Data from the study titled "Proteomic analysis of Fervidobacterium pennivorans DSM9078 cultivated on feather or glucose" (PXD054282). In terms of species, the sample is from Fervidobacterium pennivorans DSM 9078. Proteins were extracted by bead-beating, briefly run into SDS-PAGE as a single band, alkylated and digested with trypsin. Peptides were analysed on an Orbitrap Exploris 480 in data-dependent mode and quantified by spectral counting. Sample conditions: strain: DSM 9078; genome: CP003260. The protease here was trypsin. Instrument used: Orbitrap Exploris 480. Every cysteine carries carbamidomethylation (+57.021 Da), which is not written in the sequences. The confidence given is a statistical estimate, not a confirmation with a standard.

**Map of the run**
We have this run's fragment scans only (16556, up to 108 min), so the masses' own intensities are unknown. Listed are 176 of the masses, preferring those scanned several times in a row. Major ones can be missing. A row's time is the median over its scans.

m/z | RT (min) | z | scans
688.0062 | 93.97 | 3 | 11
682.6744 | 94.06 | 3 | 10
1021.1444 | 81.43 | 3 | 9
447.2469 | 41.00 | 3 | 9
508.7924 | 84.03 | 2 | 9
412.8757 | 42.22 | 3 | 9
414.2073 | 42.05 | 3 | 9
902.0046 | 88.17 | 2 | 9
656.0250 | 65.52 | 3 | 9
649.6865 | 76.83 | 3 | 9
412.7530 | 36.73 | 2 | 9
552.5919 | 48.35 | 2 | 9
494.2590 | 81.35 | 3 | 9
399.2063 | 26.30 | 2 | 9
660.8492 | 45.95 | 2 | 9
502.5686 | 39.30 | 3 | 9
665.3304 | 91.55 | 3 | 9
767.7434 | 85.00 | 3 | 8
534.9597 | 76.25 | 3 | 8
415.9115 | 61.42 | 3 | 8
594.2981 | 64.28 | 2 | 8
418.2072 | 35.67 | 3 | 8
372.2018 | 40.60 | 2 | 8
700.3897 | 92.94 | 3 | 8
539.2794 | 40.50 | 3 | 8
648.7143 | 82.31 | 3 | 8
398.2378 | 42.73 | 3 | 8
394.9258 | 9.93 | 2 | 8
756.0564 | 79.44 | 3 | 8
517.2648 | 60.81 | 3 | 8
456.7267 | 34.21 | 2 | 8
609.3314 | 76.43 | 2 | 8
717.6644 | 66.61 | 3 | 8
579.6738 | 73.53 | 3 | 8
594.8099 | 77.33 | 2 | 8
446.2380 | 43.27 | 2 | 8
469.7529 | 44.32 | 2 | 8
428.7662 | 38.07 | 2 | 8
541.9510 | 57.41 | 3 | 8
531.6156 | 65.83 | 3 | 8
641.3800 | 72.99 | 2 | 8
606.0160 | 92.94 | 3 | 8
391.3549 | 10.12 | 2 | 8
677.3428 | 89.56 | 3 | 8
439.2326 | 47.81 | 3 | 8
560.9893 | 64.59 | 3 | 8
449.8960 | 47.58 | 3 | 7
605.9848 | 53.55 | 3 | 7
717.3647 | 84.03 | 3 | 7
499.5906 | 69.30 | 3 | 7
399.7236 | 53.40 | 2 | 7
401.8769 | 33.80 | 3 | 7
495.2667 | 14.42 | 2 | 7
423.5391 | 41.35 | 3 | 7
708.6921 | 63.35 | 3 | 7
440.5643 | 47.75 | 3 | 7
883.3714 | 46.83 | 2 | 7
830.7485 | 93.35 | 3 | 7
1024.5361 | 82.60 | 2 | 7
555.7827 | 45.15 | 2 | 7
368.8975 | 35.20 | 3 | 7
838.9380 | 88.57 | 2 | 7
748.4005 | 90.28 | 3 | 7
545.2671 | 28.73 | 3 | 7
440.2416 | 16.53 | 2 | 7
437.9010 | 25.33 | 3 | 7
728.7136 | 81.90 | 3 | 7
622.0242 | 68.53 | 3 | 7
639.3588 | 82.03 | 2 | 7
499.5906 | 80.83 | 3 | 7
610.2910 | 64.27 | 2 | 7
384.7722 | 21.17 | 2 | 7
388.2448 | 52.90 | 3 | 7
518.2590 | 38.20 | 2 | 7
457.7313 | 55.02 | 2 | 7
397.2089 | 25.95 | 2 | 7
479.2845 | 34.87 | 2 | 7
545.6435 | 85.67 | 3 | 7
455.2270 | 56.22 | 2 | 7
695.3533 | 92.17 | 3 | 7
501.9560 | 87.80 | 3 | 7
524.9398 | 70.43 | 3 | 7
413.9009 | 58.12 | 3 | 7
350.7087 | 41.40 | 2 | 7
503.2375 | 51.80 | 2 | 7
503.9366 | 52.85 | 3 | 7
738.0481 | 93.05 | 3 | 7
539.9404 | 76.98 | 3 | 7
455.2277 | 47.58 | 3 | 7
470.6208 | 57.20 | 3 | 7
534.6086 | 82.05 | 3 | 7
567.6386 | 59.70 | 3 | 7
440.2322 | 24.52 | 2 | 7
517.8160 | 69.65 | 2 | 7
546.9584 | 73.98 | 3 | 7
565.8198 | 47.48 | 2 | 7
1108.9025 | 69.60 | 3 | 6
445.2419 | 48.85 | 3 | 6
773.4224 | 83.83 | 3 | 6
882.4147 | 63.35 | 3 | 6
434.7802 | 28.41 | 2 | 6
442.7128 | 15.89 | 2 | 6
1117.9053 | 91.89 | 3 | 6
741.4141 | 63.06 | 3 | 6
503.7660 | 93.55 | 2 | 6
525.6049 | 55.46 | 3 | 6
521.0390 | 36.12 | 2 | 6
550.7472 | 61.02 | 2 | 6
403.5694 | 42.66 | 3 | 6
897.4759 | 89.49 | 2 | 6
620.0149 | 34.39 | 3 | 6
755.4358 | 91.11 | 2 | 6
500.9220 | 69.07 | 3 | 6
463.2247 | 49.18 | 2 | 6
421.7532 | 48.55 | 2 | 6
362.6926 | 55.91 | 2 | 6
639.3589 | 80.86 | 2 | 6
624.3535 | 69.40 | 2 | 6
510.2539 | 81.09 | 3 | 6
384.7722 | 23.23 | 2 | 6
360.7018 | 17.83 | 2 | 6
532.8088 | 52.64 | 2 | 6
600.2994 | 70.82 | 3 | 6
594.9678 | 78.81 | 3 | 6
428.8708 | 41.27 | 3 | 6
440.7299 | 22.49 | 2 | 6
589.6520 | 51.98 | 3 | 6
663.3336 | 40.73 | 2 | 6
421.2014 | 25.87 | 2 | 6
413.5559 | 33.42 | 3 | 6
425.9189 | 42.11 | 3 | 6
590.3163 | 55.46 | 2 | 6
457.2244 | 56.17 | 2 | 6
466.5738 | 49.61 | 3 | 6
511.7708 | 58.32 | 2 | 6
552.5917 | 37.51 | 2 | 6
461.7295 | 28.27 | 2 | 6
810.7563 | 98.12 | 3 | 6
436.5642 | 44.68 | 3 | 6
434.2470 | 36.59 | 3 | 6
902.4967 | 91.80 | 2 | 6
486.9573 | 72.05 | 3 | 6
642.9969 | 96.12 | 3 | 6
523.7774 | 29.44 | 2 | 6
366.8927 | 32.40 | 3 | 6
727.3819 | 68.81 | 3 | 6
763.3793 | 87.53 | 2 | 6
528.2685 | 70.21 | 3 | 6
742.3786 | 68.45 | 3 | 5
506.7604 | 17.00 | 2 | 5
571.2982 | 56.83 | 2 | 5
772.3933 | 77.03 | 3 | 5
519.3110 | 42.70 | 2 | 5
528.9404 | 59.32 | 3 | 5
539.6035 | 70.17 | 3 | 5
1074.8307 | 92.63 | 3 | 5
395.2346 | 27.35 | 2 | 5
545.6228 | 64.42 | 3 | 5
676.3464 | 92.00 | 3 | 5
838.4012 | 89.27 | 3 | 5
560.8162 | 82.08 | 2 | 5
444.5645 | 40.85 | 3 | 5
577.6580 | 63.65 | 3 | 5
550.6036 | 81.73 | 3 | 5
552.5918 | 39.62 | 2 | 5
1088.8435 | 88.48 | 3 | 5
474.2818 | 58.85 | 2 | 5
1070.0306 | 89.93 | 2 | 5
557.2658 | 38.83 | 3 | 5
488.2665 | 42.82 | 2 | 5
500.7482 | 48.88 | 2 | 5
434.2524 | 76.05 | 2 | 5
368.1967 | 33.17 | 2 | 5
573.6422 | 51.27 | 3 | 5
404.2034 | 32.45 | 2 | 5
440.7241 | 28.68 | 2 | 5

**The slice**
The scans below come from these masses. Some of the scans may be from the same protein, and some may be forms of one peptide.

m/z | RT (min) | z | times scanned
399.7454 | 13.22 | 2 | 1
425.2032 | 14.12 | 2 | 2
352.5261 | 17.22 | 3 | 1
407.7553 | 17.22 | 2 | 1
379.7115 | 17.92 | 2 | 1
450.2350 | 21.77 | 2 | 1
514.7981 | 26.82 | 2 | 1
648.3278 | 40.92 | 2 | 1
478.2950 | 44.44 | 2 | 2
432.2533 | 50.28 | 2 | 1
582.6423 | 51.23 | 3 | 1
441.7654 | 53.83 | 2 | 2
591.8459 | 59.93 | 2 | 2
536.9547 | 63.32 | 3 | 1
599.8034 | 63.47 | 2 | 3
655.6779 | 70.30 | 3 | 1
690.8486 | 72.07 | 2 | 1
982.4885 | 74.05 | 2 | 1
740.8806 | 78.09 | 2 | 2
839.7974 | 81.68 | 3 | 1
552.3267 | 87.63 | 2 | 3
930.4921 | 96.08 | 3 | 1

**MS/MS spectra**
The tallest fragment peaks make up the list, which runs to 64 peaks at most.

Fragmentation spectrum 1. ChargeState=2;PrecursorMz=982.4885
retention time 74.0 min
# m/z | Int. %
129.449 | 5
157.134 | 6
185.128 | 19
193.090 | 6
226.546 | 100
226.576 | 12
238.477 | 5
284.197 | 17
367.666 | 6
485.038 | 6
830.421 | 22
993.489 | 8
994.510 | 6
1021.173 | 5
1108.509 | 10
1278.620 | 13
Sequence: AIVLCEGLDYPQDTIEK
Assignment confidence: strong, 90%
Not ruled out: none
Protein: DRTGG domain-containing protein (Ferpe_1006, H9UC72)
Annotated peaks: 157.13 a2, 185.13 b2, 284.20 b3, 830.42 y7, 993.49 y8, 1108.51 y9, 1278.62 y11

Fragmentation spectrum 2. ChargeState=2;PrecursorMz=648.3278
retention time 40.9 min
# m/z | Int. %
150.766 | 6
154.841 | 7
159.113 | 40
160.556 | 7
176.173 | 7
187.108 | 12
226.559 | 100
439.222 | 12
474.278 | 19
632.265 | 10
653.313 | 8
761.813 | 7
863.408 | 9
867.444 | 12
Sequence: SVNQTLDVYEK
Assignment confidence: strong, 90%
Not ruled out: none
Protein: Phosphomannomutase (Ferpe_0261, H9UA64)
Annotated peaks: 159.11 a2, 187.11 b2, 439.22 y3, 653.31 y5, 867.44 y7

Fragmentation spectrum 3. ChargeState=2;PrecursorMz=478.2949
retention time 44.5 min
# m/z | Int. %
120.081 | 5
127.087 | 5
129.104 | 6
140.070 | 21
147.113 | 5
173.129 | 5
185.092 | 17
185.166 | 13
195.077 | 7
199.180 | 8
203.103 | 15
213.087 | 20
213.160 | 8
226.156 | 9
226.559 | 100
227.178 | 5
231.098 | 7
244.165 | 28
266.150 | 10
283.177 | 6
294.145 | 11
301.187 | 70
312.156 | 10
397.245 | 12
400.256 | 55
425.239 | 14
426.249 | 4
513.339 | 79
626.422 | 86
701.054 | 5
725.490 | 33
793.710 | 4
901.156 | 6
Sequence: ETVIIVGPK
Assignment confidence: very strong, 99%
Not ruled out: none
Protein: Phosphate propanoyltransferase (Ferpe_1605, H9UDS1)
Annotated peaks: 129.10 y1-H2O, 147.11 y1, 185.17 int VI-CO, 203.10 a2, 213.09 b2-H2O, 213.16 int VI, 226.16 y2-H2O, 231.10 b2, 244.17 y2, 283.18 y3-H2O, 301.19 y3, 312.16 b3-H2O, 400.26 y4, 425.24 b4-H2O, 513.34 y5, 626.42 y6, 725.49 y7

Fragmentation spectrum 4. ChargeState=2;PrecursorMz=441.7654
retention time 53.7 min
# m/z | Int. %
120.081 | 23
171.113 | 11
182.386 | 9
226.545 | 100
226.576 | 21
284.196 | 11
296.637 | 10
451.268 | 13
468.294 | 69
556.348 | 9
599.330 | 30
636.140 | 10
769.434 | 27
Sequence: LGIMPPVR
Assignment confidence: very strong, 99%
Not ruled out: none
Protein: Phosphate propanoyltransferase (Ferpe_1605, H9UDS1)
Annotated peaks: 171.11 b2, 284.20 b3, 451.27 y4-NH3, 468.29 y4, 599.33 y5, 769.43 y7

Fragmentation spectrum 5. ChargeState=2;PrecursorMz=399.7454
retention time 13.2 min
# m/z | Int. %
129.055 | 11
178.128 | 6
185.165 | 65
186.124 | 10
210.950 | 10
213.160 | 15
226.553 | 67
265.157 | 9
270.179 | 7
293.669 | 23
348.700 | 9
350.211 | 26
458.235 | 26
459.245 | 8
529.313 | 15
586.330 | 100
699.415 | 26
Sequence: VLGPERK
Assignment confidence: strong, 90%
Not ruled out: none
Protein: Phosphate propanoyltransferase (Ferpe_1605, H9UDS1)
Annotated peaks: 185.17 a2, 213.16 b2, 265.16 y4++, 270.18 b3, 293.67 y5++, 350.21 y6++, 529.31 y4, 586.33 y5, 699.42 y6

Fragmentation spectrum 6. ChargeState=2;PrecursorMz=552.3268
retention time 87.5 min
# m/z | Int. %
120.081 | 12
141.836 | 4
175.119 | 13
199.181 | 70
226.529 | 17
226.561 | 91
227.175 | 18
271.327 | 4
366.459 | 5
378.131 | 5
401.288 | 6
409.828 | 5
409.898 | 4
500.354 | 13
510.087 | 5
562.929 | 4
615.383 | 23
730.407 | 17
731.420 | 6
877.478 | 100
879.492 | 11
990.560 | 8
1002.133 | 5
Sequence: LIFDDVLIR
Assignment confidence: very strong, 99%
Not ruled out: none
Protein: Phosphate propanoyltransferase (Ferpe_1605, H9UDS1)
Annotated peaks: 120.08 imm. F, 175.12 y1, 199.18 a2, 227.18 b2, 378.13 int FDD, 401.29 y3, 500.35 y4, 615.38 y5, 730.41 y6, 877.48 y7, 990.56 y8

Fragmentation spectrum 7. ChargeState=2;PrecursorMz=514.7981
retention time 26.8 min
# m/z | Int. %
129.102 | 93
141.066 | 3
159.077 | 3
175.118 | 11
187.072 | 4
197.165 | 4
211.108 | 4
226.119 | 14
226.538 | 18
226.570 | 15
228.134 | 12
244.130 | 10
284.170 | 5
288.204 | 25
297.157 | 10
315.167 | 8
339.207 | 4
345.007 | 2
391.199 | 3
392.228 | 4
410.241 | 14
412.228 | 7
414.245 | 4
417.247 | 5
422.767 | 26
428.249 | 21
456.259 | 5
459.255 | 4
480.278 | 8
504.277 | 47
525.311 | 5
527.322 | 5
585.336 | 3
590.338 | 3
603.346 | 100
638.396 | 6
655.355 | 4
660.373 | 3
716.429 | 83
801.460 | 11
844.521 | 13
Sequence: VQYLIGAHK
Assignment confidence: very strong, 99%
Not ruled out: none
Protein: 3-oxoacyl-(Acyl-carrier-protein) synthase III (Ferpe_0636, H9UB72)
Annotated peaks: 129.10 y1-H2O, 211.11 b2-NH3, 228.13 b2, 284.17 y2, 391.20 b3, 412.23 y4, 504.28 b4, 525.31 y5, 638.40 y6, 801.46 y7

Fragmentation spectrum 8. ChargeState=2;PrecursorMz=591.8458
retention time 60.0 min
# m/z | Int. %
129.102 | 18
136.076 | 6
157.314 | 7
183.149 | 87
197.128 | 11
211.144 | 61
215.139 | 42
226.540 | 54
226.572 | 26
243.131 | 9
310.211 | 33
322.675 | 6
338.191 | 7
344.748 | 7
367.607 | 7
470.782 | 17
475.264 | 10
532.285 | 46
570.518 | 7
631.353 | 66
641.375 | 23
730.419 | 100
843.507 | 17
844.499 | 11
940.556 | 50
Sequence: EIPIVVGVSNR
Assignment confidence: very strong, 99%
Not ruled out: none
Protein: Phosphate propanoyltransferase (Ferpe_1605, H9UDS1)
Annotated peaks: 183.15 int IP-CO, 211.14 int IP, 215.14 a2, 243.13 b2, 310.21 int PIV, 470.78 y9++, 475.26 y4, 532.29 y5, 631.35 y6, 730.42 y7, 843.51 y8, 940.56 y9

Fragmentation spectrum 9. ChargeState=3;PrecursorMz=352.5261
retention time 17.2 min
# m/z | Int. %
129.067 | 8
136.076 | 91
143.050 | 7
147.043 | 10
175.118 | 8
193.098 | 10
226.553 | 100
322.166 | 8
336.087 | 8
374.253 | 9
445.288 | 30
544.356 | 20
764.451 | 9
Sequence: YGAGYVAAKR
Assignment confidence: very strong, 99%
Not ruled out: none
Protein: GTPase (Ferpe_0985, H9UC52)
Annotated peaks: 129.07 int GA, 136.08 imm. Y, 175.12 y1, 193.10 a2, 374.25 y3, 445.29 y4, 544.36 y5, 764.45 y7

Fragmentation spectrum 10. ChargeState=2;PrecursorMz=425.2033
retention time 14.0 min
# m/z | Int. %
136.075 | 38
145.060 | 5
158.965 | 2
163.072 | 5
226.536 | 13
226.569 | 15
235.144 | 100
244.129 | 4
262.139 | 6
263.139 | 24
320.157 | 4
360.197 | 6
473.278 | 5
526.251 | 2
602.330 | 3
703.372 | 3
Sequence: [-17.0265]-QIEFSDK
Assignment confidence: weak, 60%
Not ruled out: none
Protein: Glycosyl transferase group 1 (Ferpe_1110, H9UCG9), if the peptide is right
Annotated peaks: 244.13 y2-H2O, 262.14 y2

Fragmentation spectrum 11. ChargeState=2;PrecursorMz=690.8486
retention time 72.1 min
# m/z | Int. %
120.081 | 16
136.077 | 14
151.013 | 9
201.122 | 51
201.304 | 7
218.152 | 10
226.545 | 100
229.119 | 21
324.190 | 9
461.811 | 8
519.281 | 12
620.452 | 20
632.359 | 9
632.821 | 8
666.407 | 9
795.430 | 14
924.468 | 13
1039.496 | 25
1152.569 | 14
Sequence: EVLDEYISDVAK
Assignment confidence: very strong, 99%
Not ruled out: none
Protein: Phosphomannomutase (Ferpe_0261, H9UA64)
Annotated peaks: 136.08 imm. Y, 201.12 a2, 218.15 y2, 229.12 b2, 324.19 b3-H2O, 519.28 y5, 632.36 y6, 795.43 y7, 924.47 y8, 1039.50 y9, 1152.57 y10

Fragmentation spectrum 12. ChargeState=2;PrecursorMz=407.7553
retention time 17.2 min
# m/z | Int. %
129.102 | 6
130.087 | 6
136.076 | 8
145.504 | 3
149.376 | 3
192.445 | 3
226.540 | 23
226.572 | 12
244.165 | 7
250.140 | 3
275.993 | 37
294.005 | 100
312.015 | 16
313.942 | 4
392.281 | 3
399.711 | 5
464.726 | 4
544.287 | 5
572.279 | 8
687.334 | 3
Sequence: KIESLPK
Assignment confidence: weak, 60%
Not ruled out: none
Protein: Metal-dependent carboxypeptidase (Ferpe_0864, H9UBT5), if the peptide is right
Annotated peaks: 129.10 y1-H2O, 130.09 y1-NH3, 244.17 y2

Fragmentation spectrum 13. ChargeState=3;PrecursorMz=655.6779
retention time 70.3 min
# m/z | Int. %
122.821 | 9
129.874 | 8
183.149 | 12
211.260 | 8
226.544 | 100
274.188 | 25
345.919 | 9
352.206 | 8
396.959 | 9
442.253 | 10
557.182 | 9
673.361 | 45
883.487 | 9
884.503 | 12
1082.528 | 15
Sequence: LDVSAHPFTNPIGLNDVR
Assignment confidence: weak, 60%
Not ruled out: none
Protein: Metal-dependent carboxypeptidase (Ferpe_0864, H9UBT5), if the peptide is right
Annotated peaks: 274.19 y2, 442.25 y8++, 673.36 y6, 883.49 y8, 1082.53 b10

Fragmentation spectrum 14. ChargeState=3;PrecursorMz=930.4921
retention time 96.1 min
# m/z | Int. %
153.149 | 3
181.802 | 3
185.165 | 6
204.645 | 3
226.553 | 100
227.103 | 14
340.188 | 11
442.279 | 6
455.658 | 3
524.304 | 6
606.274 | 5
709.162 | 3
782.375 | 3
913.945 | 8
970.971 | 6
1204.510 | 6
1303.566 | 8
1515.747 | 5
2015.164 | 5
Sequence: VIPEILALNPDVLVVTGDHSTPCAMK
Assignment confidence: very weak, 30%
Not ruled out: VLPEILALNPDVLVVTGDHSTPCAMK (very weak, 30%)
Protein: Probable 2,3-bisphosphoglycerate-independent phosphoglycerate mutase (apgM, H9UC07), if the peptide is right
Annotated peaks, assuming the first: 185.17 a2, 340.19 int IPE, 606.27 y5, 913.95 y17++, 970.97 y18++, 1204.51 y11, 1303.57 y12, 1515.75 y14

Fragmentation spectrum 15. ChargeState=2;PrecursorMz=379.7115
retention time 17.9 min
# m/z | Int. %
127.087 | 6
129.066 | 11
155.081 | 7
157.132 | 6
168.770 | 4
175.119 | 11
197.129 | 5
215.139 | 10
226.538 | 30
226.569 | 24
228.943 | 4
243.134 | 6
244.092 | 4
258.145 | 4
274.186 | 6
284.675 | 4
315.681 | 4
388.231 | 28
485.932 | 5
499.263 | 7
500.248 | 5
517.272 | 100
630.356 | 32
Sequence: GAIENVR
Assignment confidence: very strong, 99%
Not ruled out: none
Protein: Phosphate propanoyltransferase (Ferpe_1605, H9UDS1)
Annotated peaks: 129.07 b2, 175.12 y1, 215.14 int IE-CO, 243.13 int IE, 244.09 int EN, 274.19 y2, 315.68 y5++, 388.23 y3, 499.26 y4-H2O, 500.25 y4-NH3, 517.27 y4, 630.36 y5

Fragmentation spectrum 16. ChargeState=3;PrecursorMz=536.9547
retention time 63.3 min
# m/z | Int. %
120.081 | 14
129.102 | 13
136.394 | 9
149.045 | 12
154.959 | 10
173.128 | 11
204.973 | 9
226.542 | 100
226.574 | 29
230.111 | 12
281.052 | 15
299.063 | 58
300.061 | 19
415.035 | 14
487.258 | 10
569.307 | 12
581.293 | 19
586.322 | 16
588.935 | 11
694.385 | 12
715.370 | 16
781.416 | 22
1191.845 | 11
Sequence: KETQVEISLTDAFK
Assignment confidence: strong, 90%
Not ruled out: none
Protein: Phosphate propanoyltransferase (Ferpe_1605, H9UDS1)
Annotated peaks: 120.08 imm. F, 129.10 y1-H2O, 487.26 b4, 569.31 b5-NH3, 581.29 y5, 586.32 b5, 694.39 y6, 715.37 b6, 781.42 y7

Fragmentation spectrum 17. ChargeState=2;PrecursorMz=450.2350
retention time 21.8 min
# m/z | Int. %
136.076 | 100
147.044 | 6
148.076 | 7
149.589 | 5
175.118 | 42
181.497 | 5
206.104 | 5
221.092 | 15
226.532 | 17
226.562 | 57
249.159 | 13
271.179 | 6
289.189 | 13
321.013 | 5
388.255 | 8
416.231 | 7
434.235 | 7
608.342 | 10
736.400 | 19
Against scan 9, the neutral mass is about 156.10 Da lighter. Moved by the same mass: that scan's y4 to 289.19 (y3 here), y5 to 388.26 (y4 here), y7 to 608.34 (y6 here).
Sequence: YGAGYVAAK
Assignment confidence: very strong, 99%
Not ruled out: none
Protein: GTPase (Ferpe_0985, H9UC52)
Annotated peaks: 136.08 imm. Y, 221.09 b2, 271.18 y3-H2O, 289.19 y3, 388.26 y4, 608.34 y6, 736.40 y8

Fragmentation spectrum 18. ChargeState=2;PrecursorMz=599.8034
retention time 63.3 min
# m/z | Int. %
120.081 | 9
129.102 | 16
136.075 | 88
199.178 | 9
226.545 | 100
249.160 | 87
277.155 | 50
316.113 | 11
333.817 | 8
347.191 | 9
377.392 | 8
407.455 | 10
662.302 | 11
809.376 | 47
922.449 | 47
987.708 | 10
Sequence: YLIFADEAEK
Assignment confidence: strong, 90%
Not ruled out: none
Protein: Rubrerythrin (Ferpe_0520, H9UAW5)
Annotated peaks: 120.08 imm. F, 129.10 y1-H2O, 136.08 imm. Y, 249.16 a2, 277.16 b2, 316.11 int ADE, 347.19 y3, 662.30 y6, 809.38 y7, 922.45 y8

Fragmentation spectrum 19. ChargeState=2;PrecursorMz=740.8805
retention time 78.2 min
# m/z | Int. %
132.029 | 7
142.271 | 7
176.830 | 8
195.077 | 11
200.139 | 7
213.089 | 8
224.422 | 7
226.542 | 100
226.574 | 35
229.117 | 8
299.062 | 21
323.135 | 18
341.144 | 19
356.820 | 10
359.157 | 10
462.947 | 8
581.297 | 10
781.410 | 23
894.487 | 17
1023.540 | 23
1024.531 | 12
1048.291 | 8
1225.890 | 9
Relative to scan 16, the neutral mass is about 128.10 Da lighter. Recurring here: scan 16's y5 and y7. Moved by the same mass: scan 16's b4 to 359.16 (b3 here).
Sequence: ETQVEISLTDAFK
Assignment confidence: strong, 90%
Not ruled out: none
Protein: Phosphate propanoyltransferase (Ferpe_1605, H9UDS1)
Annotated peaks: 213.09 b2-H2O, 341.14 b3-H2O, 359.16 b3, 581.30 y5, 781.41 y7, 894.49 y8, 1023.54 y9

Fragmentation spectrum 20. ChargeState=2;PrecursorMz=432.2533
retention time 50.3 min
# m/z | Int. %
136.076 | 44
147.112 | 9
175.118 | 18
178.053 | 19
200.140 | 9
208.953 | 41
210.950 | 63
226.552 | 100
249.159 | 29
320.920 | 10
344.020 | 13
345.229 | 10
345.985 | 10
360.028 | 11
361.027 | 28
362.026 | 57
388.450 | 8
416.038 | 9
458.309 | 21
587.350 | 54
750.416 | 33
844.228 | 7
Sequence: IYELGIR
Assignment confidence: strong, 95%
Not ruled out: none
Protein: DRTGG domain-containing protein (Ferpe_1006, H9UC72)
Annotated peaks: 136.08 imm. Y, 175.12 y1, 249.16 a2, 345.23 y3, 458.31 y4, 587.35 y5, 750.42 y6

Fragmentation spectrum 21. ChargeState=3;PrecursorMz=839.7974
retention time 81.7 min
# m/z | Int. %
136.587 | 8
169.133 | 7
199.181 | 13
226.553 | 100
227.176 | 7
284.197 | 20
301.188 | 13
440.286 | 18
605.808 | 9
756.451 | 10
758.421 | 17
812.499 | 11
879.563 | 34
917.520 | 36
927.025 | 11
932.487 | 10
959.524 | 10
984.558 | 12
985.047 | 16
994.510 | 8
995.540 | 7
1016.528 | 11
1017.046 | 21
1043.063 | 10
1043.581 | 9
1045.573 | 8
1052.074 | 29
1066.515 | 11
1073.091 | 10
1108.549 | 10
Sequence: LGIMPPVRDSGDLEGTPGIVIVGPK
Assignment confidence: weak, 60%
Not ruled out: none
Protein: Phosphate propanoyltransferase (Ferpe_1605, H9UDS1), if the peptide is right
Annotated peaks: 284.20 b3, 301.19 y3, 440.29 y9++, 879.56 y9, 994.51 b20-NH3++, 1043.06 y21-H2O++, 1052.07 y21++

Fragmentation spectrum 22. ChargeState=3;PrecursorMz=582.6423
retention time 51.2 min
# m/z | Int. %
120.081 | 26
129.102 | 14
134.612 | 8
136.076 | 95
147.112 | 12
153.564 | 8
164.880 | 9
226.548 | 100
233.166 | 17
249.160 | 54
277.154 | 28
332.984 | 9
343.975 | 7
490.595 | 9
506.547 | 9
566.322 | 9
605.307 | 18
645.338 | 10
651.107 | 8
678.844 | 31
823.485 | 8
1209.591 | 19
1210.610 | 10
Sequence: YLIFADEAEKSGFKK
Assignment confidence: strong, 90%
Not ruled out: none
Protein: Rubrerythrin (Ferpe_0520, H9UAW5)
Annotated peaks: 120.08 imm. F, 129.10 y1-H2O, 136.08 imm. Y, 147.11 y1, 249.16 a2, 277.15 b2, 566.32 y5, 605.31 y11++, 678.84 y12++, 1209.59 y11

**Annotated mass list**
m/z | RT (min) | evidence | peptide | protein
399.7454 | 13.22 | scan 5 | VLGPERK | Phosphate propanoyltransferase (H9UDS1)
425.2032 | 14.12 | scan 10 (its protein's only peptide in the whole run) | [-17.0265]-QIEFSDK (uncertain) | Glycosyl transferase group 1 (H9UCG9), if the peptide is right (rests on one peptide)
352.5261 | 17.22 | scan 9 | YGAGYVAAKR | GTPase (H9UC52)
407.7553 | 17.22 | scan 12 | KIESLPK (uncertain) | Metal-dependent carboxypeptidase (H9UBT5), if the peptide is right
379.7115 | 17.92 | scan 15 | GAIENVR | Phosphate propanoyltransferase (H9UDS1)
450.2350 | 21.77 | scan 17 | YGAGYVAAK | GTPase (H9UC52)
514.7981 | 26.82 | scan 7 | VQYLIGAHK | 3-oxoacyl-(Acyl-carrier-protein) synthase III (H9UB72)
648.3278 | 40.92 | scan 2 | SVNQTLDVYEK | Phosphomannomutase (H9UA64)
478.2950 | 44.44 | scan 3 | ETVIIVGPK | Phosphate propanoyltransferase (H9UDS1)
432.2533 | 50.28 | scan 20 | IYELGIR | DRTGG domain-containing protein (H9UC72)
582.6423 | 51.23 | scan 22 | YLIFADEAEKSGFKK | Rubrerythrin (H9UAW5)
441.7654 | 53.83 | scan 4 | LGIMPPVR | Phosphate propanoyltransferase (H9UDS1)
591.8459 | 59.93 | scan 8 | EIPIVVGVSNR | Phosphate propanoyltransferase (H9UDS1)
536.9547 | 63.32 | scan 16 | KETQVEISLTDAFK | Phosphate propanoyltransferase (H9UDS1)
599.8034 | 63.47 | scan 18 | YLIFADEAEK | Rubrerythrin (H9UAW5)
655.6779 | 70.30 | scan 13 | LDVSAHPFTNPIGLNDVR (uncertain) | Metal-dependent carboxypeptidase (H9UBT5), if the peptide is right
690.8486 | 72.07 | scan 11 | EVLDEYISDVAK | Phosphomannomutase (H9UA64)
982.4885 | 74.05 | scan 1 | AIVLCEGLDYPQDTIEK | DRTGG domain-containing protein (H9UC72)
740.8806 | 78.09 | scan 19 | ETQVEISLTDAFK | Phosphate propanoyltransferase (H9UDS1)
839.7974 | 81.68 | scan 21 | LGIMPPVRDSGDLEGTPGIVIVGPK (uncertain) | Phosphate propanoyltransferase (H9UDS1), if the peptide is right
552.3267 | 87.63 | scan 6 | LIFDDVLIR | Phosphate propanoyltransferase (H9UDS1)
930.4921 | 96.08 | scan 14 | VIPEILALNPDVLVVTGDHSTPCAMK (only a guess) | apgM, if the peptide is right

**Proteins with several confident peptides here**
- Scans 1 and 20: 2 peptides of DRTGG domain-containing protein (Ferpe_1006, H9UC72). These scans cover residues 65-81 and 103-109 of its 109 residues.
- Scans 2 and 11: 2 peptides of Phosphomannomutase (Ferpe_0261, H9UA64). These scans cover residues 151-162 and 390-400 of its 483 residues.
- Scans 3, 4, 5, 6, 8, 15, 16 and 19: 8 peptides of Phosphate propanoyltransferase (Ferpe_1605, H9UDS1). These scans cover residues 5-15, 50-93 and 155-163 of its 196 residues. Scan 21 may belong here too.
- Scans 9 and 17: 2 peptides of GTPase (Ferpe_0985, H9UC52). These scans cover residues 334-343 of its 447 residues.
- Scans 18 and 22: 2 peptides of Rubrerythrin (Ferpe_0520, H9UAW5). These scans cover residues 23-37 of its 167 residues.